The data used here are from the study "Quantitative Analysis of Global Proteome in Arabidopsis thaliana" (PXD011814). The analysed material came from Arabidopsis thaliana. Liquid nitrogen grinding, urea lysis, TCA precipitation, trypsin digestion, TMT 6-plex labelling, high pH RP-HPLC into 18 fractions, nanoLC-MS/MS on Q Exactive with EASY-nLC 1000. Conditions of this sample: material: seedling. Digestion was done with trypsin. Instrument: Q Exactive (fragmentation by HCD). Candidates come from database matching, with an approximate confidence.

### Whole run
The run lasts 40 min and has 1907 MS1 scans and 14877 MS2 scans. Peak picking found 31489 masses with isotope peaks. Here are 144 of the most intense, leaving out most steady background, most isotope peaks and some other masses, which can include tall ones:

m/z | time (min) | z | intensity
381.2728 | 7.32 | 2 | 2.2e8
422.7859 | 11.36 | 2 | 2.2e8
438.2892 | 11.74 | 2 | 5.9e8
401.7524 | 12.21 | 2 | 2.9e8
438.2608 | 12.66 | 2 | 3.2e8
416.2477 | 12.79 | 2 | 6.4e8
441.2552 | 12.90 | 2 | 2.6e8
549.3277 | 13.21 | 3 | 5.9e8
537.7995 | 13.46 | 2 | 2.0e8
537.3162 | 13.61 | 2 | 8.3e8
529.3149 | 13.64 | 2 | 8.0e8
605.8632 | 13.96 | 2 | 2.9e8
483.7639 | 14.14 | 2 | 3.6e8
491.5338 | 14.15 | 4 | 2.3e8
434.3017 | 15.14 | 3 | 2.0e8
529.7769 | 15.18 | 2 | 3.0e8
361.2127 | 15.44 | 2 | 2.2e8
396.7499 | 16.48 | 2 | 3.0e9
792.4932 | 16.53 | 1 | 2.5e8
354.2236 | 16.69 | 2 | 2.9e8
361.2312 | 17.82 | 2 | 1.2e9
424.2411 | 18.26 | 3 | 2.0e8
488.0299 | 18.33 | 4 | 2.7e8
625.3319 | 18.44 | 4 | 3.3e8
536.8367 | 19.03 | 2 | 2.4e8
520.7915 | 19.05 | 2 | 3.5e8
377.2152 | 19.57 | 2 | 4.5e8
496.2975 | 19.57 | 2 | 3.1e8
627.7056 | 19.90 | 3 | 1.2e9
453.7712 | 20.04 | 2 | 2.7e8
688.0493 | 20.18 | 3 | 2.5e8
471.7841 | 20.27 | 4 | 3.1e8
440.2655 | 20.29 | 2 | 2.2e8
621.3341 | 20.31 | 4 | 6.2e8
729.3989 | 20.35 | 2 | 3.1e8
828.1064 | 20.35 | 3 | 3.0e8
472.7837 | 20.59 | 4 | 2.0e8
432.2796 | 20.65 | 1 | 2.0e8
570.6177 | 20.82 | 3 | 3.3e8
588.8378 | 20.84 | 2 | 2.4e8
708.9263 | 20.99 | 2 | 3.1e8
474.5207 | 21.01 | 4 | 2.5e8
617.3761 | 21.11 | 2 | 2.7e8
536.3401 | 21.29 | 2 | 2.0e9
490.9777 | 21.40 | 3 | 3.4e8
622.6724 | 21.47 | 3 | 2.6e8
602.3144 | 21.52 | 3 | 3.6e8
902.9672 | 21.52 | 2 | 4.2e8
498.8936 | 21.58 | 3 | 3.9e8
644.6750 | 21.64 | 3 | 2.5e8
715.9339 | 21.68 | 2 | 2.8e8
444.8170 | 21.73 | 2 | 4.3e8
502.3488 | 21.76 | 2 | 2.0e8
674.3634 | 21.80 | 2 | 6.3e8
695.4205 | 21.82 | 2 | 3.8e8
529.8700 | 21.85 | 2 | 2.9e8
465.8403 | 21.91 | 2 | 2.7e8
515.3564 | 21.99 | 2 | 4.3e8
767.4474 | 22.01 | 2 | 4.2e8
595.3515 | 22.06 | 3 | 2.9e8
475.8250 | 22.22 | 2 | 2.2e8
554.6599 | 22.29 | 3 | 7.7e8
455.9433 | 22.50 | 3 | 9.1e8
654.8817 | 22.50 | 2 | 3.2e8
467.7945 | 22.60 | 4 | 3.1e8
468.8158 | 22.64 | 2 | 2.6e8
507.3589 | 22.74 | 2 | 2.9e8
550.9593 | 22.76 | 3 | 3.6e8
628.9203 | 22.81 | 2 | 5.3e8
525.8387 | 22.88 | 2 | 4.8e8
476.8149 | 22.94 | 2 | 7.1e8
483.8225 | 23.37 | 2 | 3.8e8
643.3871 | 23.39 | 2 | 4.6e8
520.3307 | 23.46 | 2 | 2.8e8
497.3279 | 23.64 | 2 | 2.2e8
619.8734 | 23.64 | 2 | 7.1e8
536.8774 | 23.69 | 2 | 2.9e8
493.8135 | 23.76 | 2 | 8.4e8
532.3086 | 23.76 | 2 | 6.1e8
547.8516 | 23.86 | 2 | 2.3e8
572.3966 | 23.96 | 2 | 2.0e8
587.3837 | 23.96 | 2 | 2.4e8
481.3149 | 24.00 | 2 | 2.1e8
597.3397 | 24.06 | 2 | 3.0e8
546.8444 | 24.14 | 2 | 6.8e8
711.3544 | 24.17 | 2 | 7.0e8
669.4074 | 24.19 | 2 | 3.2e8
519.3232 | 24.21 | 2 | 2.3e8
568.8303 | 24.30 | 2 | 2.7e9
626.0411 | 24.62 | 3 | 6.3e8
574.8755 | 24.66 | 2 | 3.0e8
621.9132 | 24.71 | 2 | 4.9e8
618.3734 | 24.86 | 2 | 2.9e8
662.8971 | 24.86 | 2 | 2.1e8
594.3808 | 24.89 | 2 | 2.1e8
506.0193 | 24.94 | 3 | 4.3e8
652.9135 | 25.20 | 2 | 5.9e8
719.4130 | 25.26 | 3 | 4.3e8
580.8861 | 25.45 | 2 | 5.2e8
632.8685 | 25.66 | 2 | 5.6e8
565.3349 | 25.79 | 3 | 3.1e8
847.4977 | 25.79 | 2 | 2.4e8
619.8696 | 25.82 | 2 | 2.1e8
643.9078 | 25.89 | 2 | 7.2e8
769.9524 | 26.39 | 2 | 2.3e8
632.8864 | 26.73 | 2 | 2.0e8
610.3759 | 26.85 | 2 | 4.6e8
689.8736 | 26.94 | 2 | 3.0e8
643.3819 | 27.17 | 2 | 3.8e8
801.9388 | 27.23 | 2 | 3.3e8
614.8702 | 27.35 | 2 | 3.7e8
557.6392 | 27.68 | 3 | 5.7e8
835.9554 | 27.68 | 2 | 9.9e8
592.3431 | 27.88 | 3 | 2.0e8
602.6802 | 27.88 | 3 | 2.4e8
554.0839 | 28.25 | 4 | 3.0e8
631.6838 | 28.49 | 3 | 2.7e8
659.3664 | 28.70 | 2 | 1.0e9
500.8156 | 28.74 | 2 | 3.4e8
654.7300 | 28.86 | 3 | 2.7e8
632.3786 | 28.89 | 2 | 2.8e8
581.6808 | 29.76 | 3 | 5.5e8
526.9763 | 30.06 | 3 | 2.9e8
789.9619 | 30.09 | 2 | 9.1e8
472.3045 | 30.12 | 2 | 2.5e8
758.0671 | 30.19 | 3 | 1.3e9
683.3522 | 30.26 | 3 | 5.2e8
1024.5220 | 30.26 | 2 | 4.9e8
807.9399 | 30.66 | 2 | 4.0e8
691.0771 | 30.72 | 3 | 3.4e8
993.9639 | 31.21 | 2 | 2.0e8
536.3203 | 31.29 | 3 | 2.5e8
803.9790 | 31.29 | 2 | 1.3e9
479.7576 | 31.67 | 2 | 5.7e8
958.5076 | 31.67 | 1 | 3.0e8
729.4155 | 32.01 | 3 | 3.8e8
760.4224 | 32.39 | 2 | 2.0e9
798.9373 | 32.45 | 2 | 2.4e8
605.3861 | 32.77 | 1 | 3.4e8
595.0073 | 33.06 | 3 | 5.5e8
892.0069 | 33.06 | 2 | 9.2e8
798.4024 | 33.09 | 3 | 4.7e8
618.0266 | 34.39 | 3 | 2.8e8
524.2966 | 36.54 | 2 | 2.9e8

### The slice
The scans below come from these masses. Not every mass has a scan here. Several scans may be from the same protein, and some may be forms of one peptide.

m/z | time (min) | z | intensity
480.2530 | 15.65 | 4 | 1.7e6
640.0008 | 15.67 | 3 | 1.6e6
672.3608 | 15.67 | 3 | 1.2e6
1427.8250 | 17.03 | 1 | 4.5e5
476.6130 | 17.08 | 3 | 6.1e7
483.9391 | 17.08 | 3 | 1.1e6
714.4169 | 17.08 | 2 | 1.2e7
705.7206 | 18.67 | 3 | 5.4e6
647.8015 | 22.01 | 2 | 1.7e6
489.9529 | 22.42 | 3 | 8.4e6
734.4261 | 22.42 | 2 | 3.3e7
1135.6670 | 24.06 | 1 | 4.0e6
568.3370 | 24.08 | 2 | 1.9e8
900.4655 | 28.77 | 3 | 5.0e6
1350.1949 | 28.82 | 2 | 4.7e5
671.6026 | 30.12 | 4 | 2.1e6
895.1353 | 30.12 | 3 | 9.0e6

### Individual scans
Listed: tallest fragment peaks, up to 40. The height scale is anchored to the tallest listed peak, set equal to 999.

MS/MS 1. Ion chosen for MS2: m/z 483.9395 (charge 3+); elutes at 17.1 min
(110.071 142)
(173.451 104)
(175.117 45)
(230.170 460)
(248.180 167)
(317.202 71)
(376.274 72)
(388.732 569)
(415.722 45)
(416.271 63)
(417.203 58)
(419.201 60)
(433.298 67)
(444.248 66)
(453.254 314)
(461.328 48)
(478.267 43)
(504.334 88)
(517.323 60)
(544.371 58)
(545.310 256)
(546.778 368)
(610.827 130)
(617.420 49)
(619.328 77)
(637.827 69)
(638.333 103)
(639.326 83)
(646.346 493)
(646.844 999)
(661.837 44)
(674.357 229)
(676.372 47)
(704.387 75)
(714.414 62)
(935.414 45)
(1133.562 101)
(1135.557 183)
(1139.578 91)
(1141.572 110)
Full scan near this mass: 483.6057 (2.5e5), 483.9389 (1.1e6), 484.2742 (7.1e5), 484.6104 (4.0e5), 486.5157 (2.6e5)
Assigned peaks: no assignments
Rank 1: no confident match

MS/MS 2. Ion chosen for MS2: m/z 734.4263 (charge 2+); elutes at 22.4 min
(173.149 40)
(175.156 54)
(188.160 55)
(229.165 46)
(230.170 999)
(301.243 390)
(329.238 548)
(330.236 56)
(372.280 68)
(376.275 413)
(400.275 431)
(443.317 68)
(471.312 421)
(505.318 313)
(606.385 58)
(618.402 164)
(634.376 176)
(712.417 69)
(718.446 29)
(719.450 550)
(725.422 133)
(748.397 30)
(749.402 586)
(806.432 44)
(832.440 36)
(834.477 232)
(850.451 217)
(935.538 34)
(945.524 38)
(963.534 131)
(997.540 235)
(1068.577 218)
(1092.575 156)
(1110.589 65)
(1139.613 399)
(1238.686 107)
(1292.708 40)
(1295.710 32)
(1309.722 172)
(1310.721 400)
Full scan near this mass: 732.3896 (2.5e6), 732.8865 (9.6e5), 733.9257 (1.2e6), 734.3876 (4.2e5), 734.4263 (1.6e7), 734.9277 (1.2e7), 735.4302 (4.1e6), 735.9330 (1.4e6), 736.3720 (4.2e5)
Assigned peaks: [(376.275, "y1 +K[+229.1629]"), (505.318, "y2 +E"), (618.402, "y3 +I"), (719.450, "y4 +T"), (834.477, "y5 +D"), (997.540, "y6 +Y"), (1068.577, "y7 +A"), (1139.613, "y8 +A"), (329.238, "b1 +[+229.1629]-V"), (400.275, "b2 +A"), (471.312, "b3 +A"), (634.376, "b4 +Y"), (749.402, "b5 +D"), (850.451, "b6 +T"), (963.534, "b7 +I"), (1092.575, "b8 +E"), (832.440, "b6-H2O"), (945.524, "b7-H2O"), (301.243, "a1"), (372.280, "a2"), (443.317, "a3"), (606.385, "a4"), (935.538, "a7"), (725.422, "precursor-H2O++"), (230.170, "whole tag")]
Rank 1: [+229.1629]-VAAYDTIEK[+229.1629], probability 99%
Protein: ATP sulfurylase 2 (APS2, Q43870)

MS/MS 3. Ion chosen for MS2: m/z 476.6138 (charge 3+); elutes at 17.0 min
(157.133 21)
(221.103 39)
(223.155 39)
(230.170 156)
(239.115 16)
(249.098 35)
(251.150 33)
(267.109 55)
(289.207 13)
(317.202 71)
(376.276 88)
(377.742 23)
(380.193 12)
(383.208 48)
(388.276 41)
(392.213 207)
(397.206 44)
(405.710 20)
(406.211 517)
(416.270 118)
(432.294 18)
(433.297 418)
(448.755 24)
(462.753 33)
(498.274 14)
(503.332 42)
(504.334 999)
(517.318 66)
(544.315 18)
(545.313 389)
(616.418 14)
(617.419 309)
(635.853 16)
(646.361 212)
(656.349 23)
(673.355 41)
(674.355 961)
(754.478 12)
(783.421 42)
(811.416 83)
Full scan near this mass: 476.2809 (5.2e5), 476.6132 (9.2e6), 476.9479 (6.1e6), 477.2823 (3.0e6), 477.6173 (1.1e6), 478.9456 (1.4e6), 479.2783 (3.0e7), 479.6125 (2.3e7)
Assigned peaks: [(376.276, "y1 +K[+229.1629]"), (433.297, "y2 +G"), (504.334, "y3 +A"), (617.419, "y4 +L"), (754.478, "y5 +H"), (377.742, "y5++"), (317.202, "b1 +[+229.1629]-S"), (416.270, "b2 +V"), (545.313, "b3 +E"), (674.355, "b4 +E"), (811.416, "b5 +H"), (406.211, "b5++"), (462.753, "b6++ +L"), (498.274, "b7++ +A"), (656.349, "b4-H2O"), (397.206, "b5-H2O++"), (289.207, "a1"), (388.276, "a2"), (517.318, "a3"), (646.361, "a4"), (783.421, "a5"), (223.155, "HL-CO internal"), (239.115, "EH-CO internal"), (249.098, "EH-H2O internal"), (251.150, "HL internal"), (267.109, "EH internal"), (380.193, "EHL internal"), (230.170, "whole tag")]
Rank 1: [+229.1629]-SVEEHLAGK[+229.1629], probability 99%
Protein: Elongation factor 1-beta 2 (At5g19510, Q9SCX3)

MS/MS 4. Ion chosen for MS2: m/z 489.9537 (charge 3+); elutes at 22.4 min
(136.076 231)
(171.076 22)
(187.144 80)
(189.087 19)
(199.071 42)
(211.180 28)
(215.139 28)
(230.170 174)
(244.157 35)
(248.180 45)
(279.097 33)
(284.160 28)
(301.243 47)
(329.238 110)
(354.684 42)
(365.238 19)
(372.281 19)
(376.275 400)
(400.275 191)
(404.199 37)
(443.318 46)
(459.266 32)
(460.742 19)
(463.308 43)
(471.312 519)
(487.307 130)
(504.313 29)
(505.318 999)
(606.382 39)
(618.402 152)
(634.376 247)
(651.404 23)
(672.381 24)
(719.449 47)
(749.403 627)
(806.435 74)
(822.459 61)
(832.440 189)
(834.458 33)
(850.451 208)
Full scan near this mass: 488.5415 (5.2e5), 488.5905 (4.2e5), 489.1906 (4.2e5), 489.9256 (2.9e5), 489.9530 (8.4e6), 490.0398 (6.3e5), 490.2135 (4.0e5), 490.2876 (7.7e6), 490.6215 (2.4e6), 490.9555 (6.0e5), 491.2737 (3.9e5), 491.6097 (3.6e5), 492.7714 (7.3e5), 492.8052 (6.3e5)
Same neutral mass as scan 2, in a different charge state and at about the same time. Shared peaks include that scan's b3, b4, b5, b6, y1, y2, y3 and y4.
Assigned peaks: [(376.275, "y1 +K[+229.1629]"), (505.318, "y2 +E"), (618.402, "y3 +I"), (719.449, "y4 +T"), (329.238, "b1 +[+229.1629]-V"), (400.275, "b2 +A"), (471.312, "b3 +A"), (634.376, "b4 +Y"), (749.403, "b5 +D"), (850.451, "b6 +T"), (487.307, "y2-H2O"), (244.157, "y2-H2O++"), (832.440, "b6-H2O"), (301.243, "a1"), (372.281, "a2"), (443.318, "a3"), (606.382, "a4"), (822.459, "a6"), (187.144, "TI-CO internal"), (215.139, "TI internal"), (279.097, "YD internal"), (136.076, "imm. Y"), (230.170, "whole tag")]
Rank 1: [+229.1629]-VAAYDTIEK[+229.1629], probability 99%
Protein: ATP sulfurylase 2 (APS2, Q43870)

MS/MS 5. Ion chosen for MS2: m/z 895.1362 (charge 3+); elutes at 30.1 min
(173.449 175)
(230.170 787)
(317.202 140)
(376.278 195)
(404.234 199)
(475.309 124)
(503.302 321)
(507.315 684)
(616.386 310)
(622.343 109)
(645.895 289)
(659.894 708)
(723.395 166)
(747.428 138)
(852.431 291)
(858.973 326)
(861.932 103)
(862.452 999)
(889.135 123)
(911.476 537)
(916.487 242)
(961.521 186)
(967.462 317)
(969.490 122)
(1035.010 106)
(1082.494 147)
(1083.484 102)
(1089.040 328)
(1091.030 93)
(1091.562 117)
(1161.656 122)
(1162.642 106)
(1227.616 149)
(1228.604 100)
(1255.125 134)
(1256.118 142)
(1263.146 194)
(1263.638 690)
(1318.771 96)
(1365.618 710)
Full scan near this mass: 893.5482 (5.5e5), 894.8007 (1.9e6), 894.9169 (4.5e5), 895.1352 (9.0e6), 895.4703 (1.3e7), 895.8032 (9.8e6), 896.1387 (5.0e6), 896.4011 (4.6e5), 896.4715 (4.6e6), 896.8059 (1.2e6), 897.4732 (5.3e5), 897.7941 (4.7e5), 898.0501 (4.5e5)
Assigned peaks: [(376.278, "y1 +K[+229.1629]"), (507.315, "y2 +M"), (622.343, "y3 +D"), (723.395, "y4 +T"), (852.431, "y5 +E"), (967.462, "y6 +D"), (1082.494, "y7 +D"), (1365.618, "y9 +PW"), (911.476, "y11++ +VK[+229.1629]"), (317.202, "b1 +[+229.1629]-S"), (404.234, "b2 +S"), (503.302, "b3 +V"), (616.386, "b4 +L"), (747.428, "b5 +M"), (862.452, "b6 +D"), (961.521, "b7 +V"), (1318.771, "b8 +K[+229.1629]"), (659.894, "b8++"), (858.973, "b11++ +PWD"), (916.487, "b12++ +D"), (1089.040, "b15++ +ETD"), (475.309, "a3"), (889.135, "precursor-H2O+++"), (230.170, "whole tag")]
Rank 1: [+229.1629]-SSVLMDVK[+229.1629]PWDDETDMK[+229.1629], probability 99%
Protein: Elongation factor 1-beta 2 (At5g19510, Q9SCX3)

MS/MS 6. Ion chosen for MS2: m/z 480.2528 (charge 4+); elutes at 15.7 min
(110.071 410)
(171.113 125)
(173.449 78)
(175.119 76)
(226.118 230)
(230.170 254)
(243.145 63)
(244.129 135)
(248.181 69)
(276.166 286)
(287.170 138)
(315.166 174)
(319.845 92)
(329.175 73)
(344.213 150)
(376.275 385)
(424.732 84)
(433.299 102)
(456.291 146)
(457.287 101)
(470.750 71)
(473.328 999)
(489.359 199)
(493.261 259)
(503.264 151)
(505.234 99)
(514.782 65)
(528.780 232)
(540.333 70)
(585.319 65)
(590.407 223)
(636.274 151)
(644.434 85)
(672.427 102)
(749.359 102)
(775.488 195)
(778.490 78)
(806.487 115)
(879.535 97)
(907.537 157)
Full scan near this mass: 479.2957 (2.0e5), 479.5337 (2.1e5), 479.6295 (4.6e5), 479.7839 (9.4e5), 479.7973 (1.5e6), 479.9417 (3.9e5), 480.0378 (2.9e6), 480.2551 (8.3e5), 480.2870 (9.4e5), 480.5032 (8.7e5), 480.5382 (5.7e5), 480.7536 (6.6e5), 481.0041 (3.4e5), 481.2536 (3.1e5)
Assigned peaks: [(175.119, "y1 +R"), (276.166, "y2 +T"), (505.234, "y4 +ND"), (636.274, "y5 +M"), (749.359, "y6 +L"), (344.213, "b1 +[+229.1629]-N"), (540.333, "b3 +PV"), (424.732, "b6++ +HNG"), (493.261, "b7++ +H"), (329.175, "b7+++"), (528.780, "b8++ +A"), (585.319, "b9++ +L"), (110.071, "imm. H"), (230.170, "whole tag")]
Rank 1: [+229.1629]-NPVHNGHALLMNDTR, probability 99%
Protein: ATP sulfurylase 2 (APS2, Q43870)

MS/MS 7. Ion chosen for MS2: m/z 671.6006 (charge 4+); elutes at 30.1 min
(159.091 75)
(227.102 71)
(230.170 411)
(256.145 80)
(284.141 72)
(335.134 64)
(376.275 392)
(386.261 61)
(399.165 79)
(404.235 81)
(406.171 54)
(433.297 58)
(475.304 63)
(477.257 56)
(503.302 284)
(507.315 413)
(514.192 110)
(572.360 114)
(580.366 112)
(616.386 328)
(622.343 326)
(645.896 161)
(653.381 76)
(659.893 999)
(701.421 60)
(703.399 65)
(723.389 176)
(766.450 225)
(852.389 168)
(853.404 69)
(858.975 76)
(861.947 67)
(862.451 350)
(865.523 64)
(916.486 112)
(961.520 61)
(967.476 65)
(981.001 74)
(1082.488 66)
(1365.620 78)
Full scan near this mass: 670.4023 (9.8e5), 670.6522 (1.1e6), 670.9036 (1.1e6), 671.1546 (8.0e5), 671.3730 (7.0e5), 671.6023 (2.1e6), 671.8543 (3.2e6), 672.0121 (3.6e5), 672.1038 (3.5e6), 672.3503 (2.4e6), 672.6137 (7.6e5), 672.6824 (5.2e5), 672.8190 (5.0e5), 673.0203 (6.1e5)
Same neutral mass as scan 5, at another charge and at about the same time. Shared peaks include that scan's b11++, b12++, y1, y2, y3, y4, y7 and y9.
Assigned peaks: [(376.275, "y1 +K[+229.1629]"), (507.315, "y2 +M"), (622.343, "y3 +D"), (723.389, "y4 +T"), (1082.488, "y7 +DDE"), (1365.620, "y9 +PW"), (861.947, "y10++ +K[+229.1629]"), (404.235, "b2 +[+229.1629]-SS"), (503.302, "b3 +V"), (616.386, "b4 +L"), (862.451, "b6 +MD"), (961.520, "b7 +V"), (659.893, "b8++ +K[+229.1629]"), (858.975, "b11++ +PWD"), (916.486, "b12++ +D"), (981.001, "b13++ +E"), (475.304, "a3"), (256.145, "PW-CO internal"), (284.141, "PW internal"), (399.165, "PWD internal"), (514.192, "PWDD internal"), (572.360, "DVK[+229.1629] internal"), (703.399, "MDVK[+229.1629] internal"), (159.091, "imm. W"), (230.170, "whole tag")]
Rank 1: [+229.1629]-SSVLMDVK[+229.1629]PWDDETDMK[+229.1629], probability 99%
Protein: Elongation factor 1-beta 2 (At5g19510, Q9SCX3)

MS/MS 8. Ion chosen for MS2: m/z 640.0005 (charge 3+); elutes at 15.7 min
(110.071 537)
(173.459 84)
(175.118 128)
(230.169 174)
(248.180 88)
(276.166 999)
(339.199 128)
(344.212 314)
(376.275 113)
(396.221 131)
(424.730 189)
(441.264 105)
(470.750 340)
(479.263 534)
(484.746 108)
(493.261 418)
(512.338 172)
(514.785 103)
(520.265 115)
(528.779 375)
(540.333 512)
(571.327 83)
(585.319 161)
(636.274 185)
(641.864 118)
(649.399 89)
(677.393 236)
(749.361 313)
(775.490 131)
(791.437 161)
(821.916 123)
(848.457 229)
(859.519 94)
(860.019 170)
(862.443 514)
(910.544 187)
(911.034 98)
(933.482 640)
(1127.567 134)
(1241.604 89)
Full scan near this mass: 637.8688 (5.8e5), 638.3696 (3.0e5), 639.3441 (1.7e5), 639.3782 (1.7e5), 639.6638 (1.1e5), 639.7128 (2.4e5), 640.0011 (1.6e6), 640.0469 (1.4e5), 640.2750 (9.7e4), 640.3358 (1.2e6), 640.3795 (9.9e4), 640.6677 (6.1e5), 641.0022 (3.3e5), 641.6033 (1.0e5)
Same neutral mass as scan 6, at another charge and at about the same time. The peaks in common include that scan's b6++, b7++, b8++, b9++, y1, y2, y5 and y6.
Assigned peaks: [(175.118, "y1 +R"), (276.166, "y2 +T"), (636.274, "y5 +MND"), (749.361, "y6 +L"), (862.443, "y7 +L"), (933.482, "y8 +A"), (1127.567, "y10 +GH"), (1241.604, "y11 +N"), (344.212, "b1 +[+229.1629]-N"), (441.264, "b2 +P"), (540.333, "b3 +V"), (677.393, "b4 +H"), (339.199, "b4++"), (791.437, "b5 +N"), (396.221, "b5++"), (848.457, "b6 +G"), (424.730, "b6++"), (493.261, "b7++ +H"), (528.779, "b8++ +A"), (585.319, "b9++ +L"), (641.864, "b10++ +L"), (821.916, "b13++ +MND"), (484.746, "b7-NH3++"), (520.265, "b8-NH3++"), (512.338, "a3"), (649.399, "a4"), (110.071, "imm. H"), (230.169, "whole tag")]
Rank 1: [+229.1629]-NPVHNGHALLMNDTR, probability 99%
Protein: ATP sulfurylase 2 (APS2, Q43870)

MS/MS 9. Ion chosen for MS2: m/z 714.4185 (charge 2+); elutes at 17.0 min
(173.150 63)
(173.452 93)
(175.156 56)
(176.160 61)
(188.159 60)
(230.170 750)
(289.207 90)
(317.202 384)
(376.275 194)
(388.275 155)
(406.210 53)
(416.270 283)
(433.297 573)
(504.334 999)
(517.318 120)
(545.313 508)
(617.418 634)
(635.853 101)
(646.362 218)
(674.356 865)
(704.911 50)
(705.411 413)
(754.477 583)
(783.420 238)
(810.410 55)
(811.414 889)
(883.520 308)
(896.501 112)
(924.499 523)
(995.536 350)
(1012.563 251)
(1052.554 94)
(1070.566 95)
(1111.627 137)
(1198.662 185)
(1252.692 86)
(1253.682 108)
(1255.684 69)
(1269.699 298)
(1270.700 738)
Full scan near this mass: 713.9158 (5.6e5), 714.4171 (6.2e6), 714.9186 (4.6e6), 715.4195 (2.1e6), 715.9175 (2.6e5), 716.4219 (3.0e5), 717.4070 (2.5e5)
Same neutral mass as scan 3, at another charge and at about the same time. Recurring here: that scan's b4, b5, b5++, y1, y2, y3, y4 and y5.
Assigned peaks: [(376.275, "y1 +K[+229.1629]"), (433.297, "y2 +G"), (504.334, "y3 +A"), (617.418, "y4 +L"), (754.477, "y5 +H"), (883.520, "y6 +E"), (1012.563, "y7 +E"), (1111.627, "y8 +V"), (317.202, "b1 +[+229.1629]-S"), (416.270, "b2 +V"), (545.313, "b3 +E"), (674.356, "b4 +E"), (811.414, "b5 +H"), (406.210, "b5++"), (924.499, "b6 +L"), (995.536, "b7 +A"), (1052.554, "b8 +G"), (289.207, "a1"), (388.275, "a2"), (517.318, "a3"), (646.362, "a4"), (783.420, "a5"), (896.501, "a6"), (705.411, "precursor-H2O++"), (230.170, "whole tag")]
Rank 1: [+229.1629]-SVEEHLAGK[+229.1629], probability 99%
Protein: Elongation factor 1-beta 2 (At5g19510, Q9SCX3)

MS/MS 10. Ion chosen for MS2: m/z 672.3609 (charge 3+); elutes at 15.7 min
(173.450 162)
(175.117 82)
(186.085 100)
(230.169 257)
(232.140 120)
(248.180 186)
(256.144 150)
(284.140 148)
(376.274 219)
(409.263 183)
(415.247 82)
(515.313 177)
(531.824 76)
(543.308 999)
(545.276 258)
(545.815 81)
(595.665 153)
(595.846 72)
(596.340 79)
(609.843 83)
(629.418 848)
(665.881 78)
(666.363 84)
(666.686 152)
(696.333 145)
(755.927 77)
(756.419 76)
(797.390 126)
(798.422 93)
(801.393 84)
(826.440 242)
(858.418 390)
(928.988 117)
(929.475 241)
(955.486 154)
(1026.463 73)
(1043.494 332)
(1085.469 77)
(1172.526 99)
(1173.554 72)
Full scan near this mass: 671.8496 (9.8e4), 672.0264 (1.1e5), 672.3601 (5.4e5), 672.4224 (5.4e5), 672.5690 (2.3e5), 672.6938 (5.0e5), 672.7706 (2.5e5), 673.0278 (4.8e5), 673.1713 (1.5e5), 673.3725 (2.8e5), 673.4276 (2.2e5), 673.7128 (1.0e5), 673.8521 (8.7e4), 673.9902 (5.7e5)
Assigned peaks: [(376.274, "y1 +K[+229.1629]"), (696.333, "y3 +C[+57.0215]C[+57.0215]"), (797.390, "y4 +T"), (1085.469, "y6 +C[+57.0215]Q"), (409.263, "b3++ +[+229.1629]-K[+229.1629]TE"), (545.815, "b5++ +IC[+57.0215]"), (609.843, "b6++ +Q"), (666.363, "precursor-H2O+++"), (666.686, "precursor-NH3+++"), (230.169, "whole tag")]
Rank 1: [+229.1629]-K[+229.1629]TEIC[+57.0215]QTC[+57.0215]C[+57.0215]K[+229.1629], probability 99%
Protein: Zinc finger CCCH domain-containing protein 4 (At1g07360, Q9LNV5)

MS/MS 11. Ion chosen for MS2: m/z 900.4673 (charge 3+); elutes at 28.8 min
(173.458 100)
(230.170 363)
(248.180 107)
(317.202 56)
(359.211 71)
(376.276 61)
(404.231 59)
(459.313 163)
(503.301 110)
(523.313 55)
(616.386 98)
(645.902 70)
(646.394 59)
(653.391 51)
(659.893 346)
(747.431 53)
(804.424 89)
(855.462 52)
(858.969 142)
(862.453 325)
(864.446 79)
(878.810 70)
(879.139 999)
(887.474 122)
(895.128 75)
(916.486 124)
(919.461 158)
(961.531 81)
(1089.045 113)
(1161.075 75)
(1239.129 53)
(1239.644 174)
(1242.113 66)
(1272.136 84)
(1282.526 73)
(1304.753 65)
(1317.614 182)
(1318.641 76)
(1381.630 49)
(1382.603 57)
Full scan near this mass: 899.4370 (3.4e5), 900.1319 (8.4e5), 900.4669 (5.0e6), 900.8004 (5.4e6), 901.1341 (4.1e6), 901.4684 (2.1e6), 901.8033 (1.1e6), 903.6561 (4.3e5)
Against scan 5, the neutral mass is about 15.99 Da heavier. Recurring here: that scan's b5, b6, b7, b8++, b11++, b12++, b15++ and y1. Shifted by that mass: that scan's y2 to 523.313.
Assigned peaks: [(376.276, "y1 +K[+229.1629]"), (523.313, "y2 +M[+15.9949]"), (317.202, "b1 +[+229.1629]-S"), (404.231, "b2 +S"), (503.301, "b3 +V"), (616.386, "b4 +L"), (747.431, "b5 +M"), (862.453, "b6 +D"), (961.531, "b7 +V"), (659.893, "b8++ +K[+229.1629]"), (858.969, "b11++ +PWD"), (916.486, "b12++ +D"), (1089.045, "b15++ +ETD"), (459.313, "y2-CH4SO"), (804.424, "y5-CH4SO"), (919.461, "y6-CH4SO"), (1317.614, "y9-CH4SO"), (879.139, "precursor-CH4SO+++"), (230.170, "whole tag")]
Rank 1: [+229.1629]-SSVLMDVK[+229.1629]PWDDETDM[+15.9949]K[+229.1629], probability 99%
Protein: Elongation factor 1-beta 2 (At5g19510, Q9SCX3)

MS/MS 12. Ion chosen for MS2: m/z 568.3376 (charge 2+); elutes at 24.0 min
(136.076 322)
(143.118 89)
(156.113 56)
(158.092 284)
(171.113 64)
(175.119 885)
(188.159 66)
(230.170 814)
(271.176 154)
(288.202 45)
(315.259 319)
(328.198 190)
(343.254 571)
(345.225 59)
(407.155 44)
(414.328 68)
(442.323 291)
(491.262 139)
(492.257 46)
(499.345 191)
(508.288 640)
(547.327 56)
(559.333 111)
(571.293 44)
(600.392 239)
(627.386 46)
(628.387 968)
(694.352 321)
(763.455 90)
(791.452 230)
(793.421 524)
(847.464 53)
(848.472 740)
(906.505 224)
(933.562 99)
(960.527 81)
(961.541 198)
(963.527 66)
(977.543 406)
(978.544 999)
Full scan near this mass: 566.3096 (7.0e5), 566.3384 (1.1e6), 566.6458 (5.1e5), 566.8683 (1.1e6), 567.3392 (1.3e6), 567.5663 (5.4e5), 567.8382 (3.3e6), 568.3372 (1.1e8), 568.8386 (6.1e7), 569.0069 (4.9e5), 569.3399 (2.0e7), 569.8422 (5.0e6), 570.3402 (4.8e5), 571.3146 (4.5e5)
Assigned peaks: [(175.119, "y1 +R"), (288.202, "y2 +L"), (345.225, "y3 +G"), (508.288, "y4 +Y"), (694.352, "y6 +GE"), (793.421, "y7 +V"), (343.254, "b1 +[+229.1629]-L"), (442.323, "b2 +V"), (499.345, "b3 +G"), (628.387, "b4 +E"), (791.452, "b5 +Y"), (848.472, "b6 +G"), (158.092, "y1-NH3"), (271.176, "y2-NH3"), (328.198, "y3-NH3"), (491.262, "y4-NH3"), (315.259, "a1"), (414.328, "a2"), (600.392, "a4"), (763.455, "a5"), (559.333, "precursor-H2O++"), (143.118, "GL-CO internal"), (171.113, "GL internal"), (407.155, "GEYG internal"), (136.076, "imm. Y"), (230.170, "whole tag")]
Rank 1: [+229.1629]-LVGEYGLR, probability 99%
Protein: Small ribosomal subunit protein uS4z (RPS9B, Q9LXG1) (or a close relative)

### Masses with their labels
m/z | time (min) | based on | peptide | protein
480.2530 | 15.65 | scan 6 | [+229.1629]-NPVHNGHALLMNDTR | APS2
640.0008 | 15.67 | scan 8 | [+229.1629]-NPVHNGHALLMNDTR | APS2
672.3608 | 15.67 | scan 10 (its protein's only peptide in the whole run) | [+229.1629]-K[+229.1629]TEIC[+57.0215]QTC[+57.0215]C[+57.0215]K[+229.1629] | At1g07360 (rests on one peptide)
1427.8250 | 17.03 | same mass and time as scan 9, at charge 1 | [+229.1629]-SVEEHLAGK[+229.1629] | At5g19510
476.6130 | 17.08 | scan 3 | [+229.1629]-SVEEHLAGK[+229.1629] | At5g19510
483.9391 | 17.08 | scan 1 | not assigned | -
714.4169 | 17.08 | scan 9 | [+229.1629]-SVEEHLAGK[+229.1629] | At5g19510
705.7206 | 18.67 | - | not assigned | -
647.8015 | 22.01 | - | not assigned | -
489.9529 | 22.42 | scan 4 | [+229.1629]-VAAYDTIEK[+229.1629] | APS2
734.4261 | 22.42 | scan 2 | [+229.1629]-VAAYDTIEK[+229.1629] | APS2
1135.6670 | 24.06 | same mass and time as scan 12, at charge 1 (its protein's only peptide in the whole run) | [+229.1629]-LVGEYGLR | RPS9B (or a close relative) (rests on one peptide)
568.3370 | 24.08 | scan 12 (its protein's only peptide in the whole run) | [+229.1629]-LVGEYGLR | RPS9B (or a close relative) (rests on one peptide)
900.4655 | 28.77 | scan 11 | [+229.1629]-SSVLMDVK[+229.1629]PWDDETDM[+15.9949]K[+229.1629] | At5g19510
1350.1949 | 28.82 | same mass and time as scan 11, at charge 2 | [+229.1629]-SSVLMDVK[+229.1629]PWDDETDM[+15.9949]K[+229.1629] | At5g19510
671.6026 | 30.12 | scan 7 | [+229.1629]-SSVLMDVK[+229.1629]PWDDETDMK[+229.1629] | At5g19510
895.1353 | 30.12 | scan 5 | [+229.1629]-SSVLMDVK[+229.1629]PWDDETDMK[+229.1629] | At5g19510

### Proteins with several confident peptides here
- Scans 2, 4, 6 and 8: 2 peptides of ATP sulfurylase 2 (APS2, Q43870). These scans cover residues 264-278 and 404-412 of its 476 residues.
- Scans 3, 5, 7, 9 and 11: 2 peptides of Elongation factor 1-beta 2 (At5g19510, Q9SCX3). These scans cover residues 16-24 and 136-152 of its 224 residues.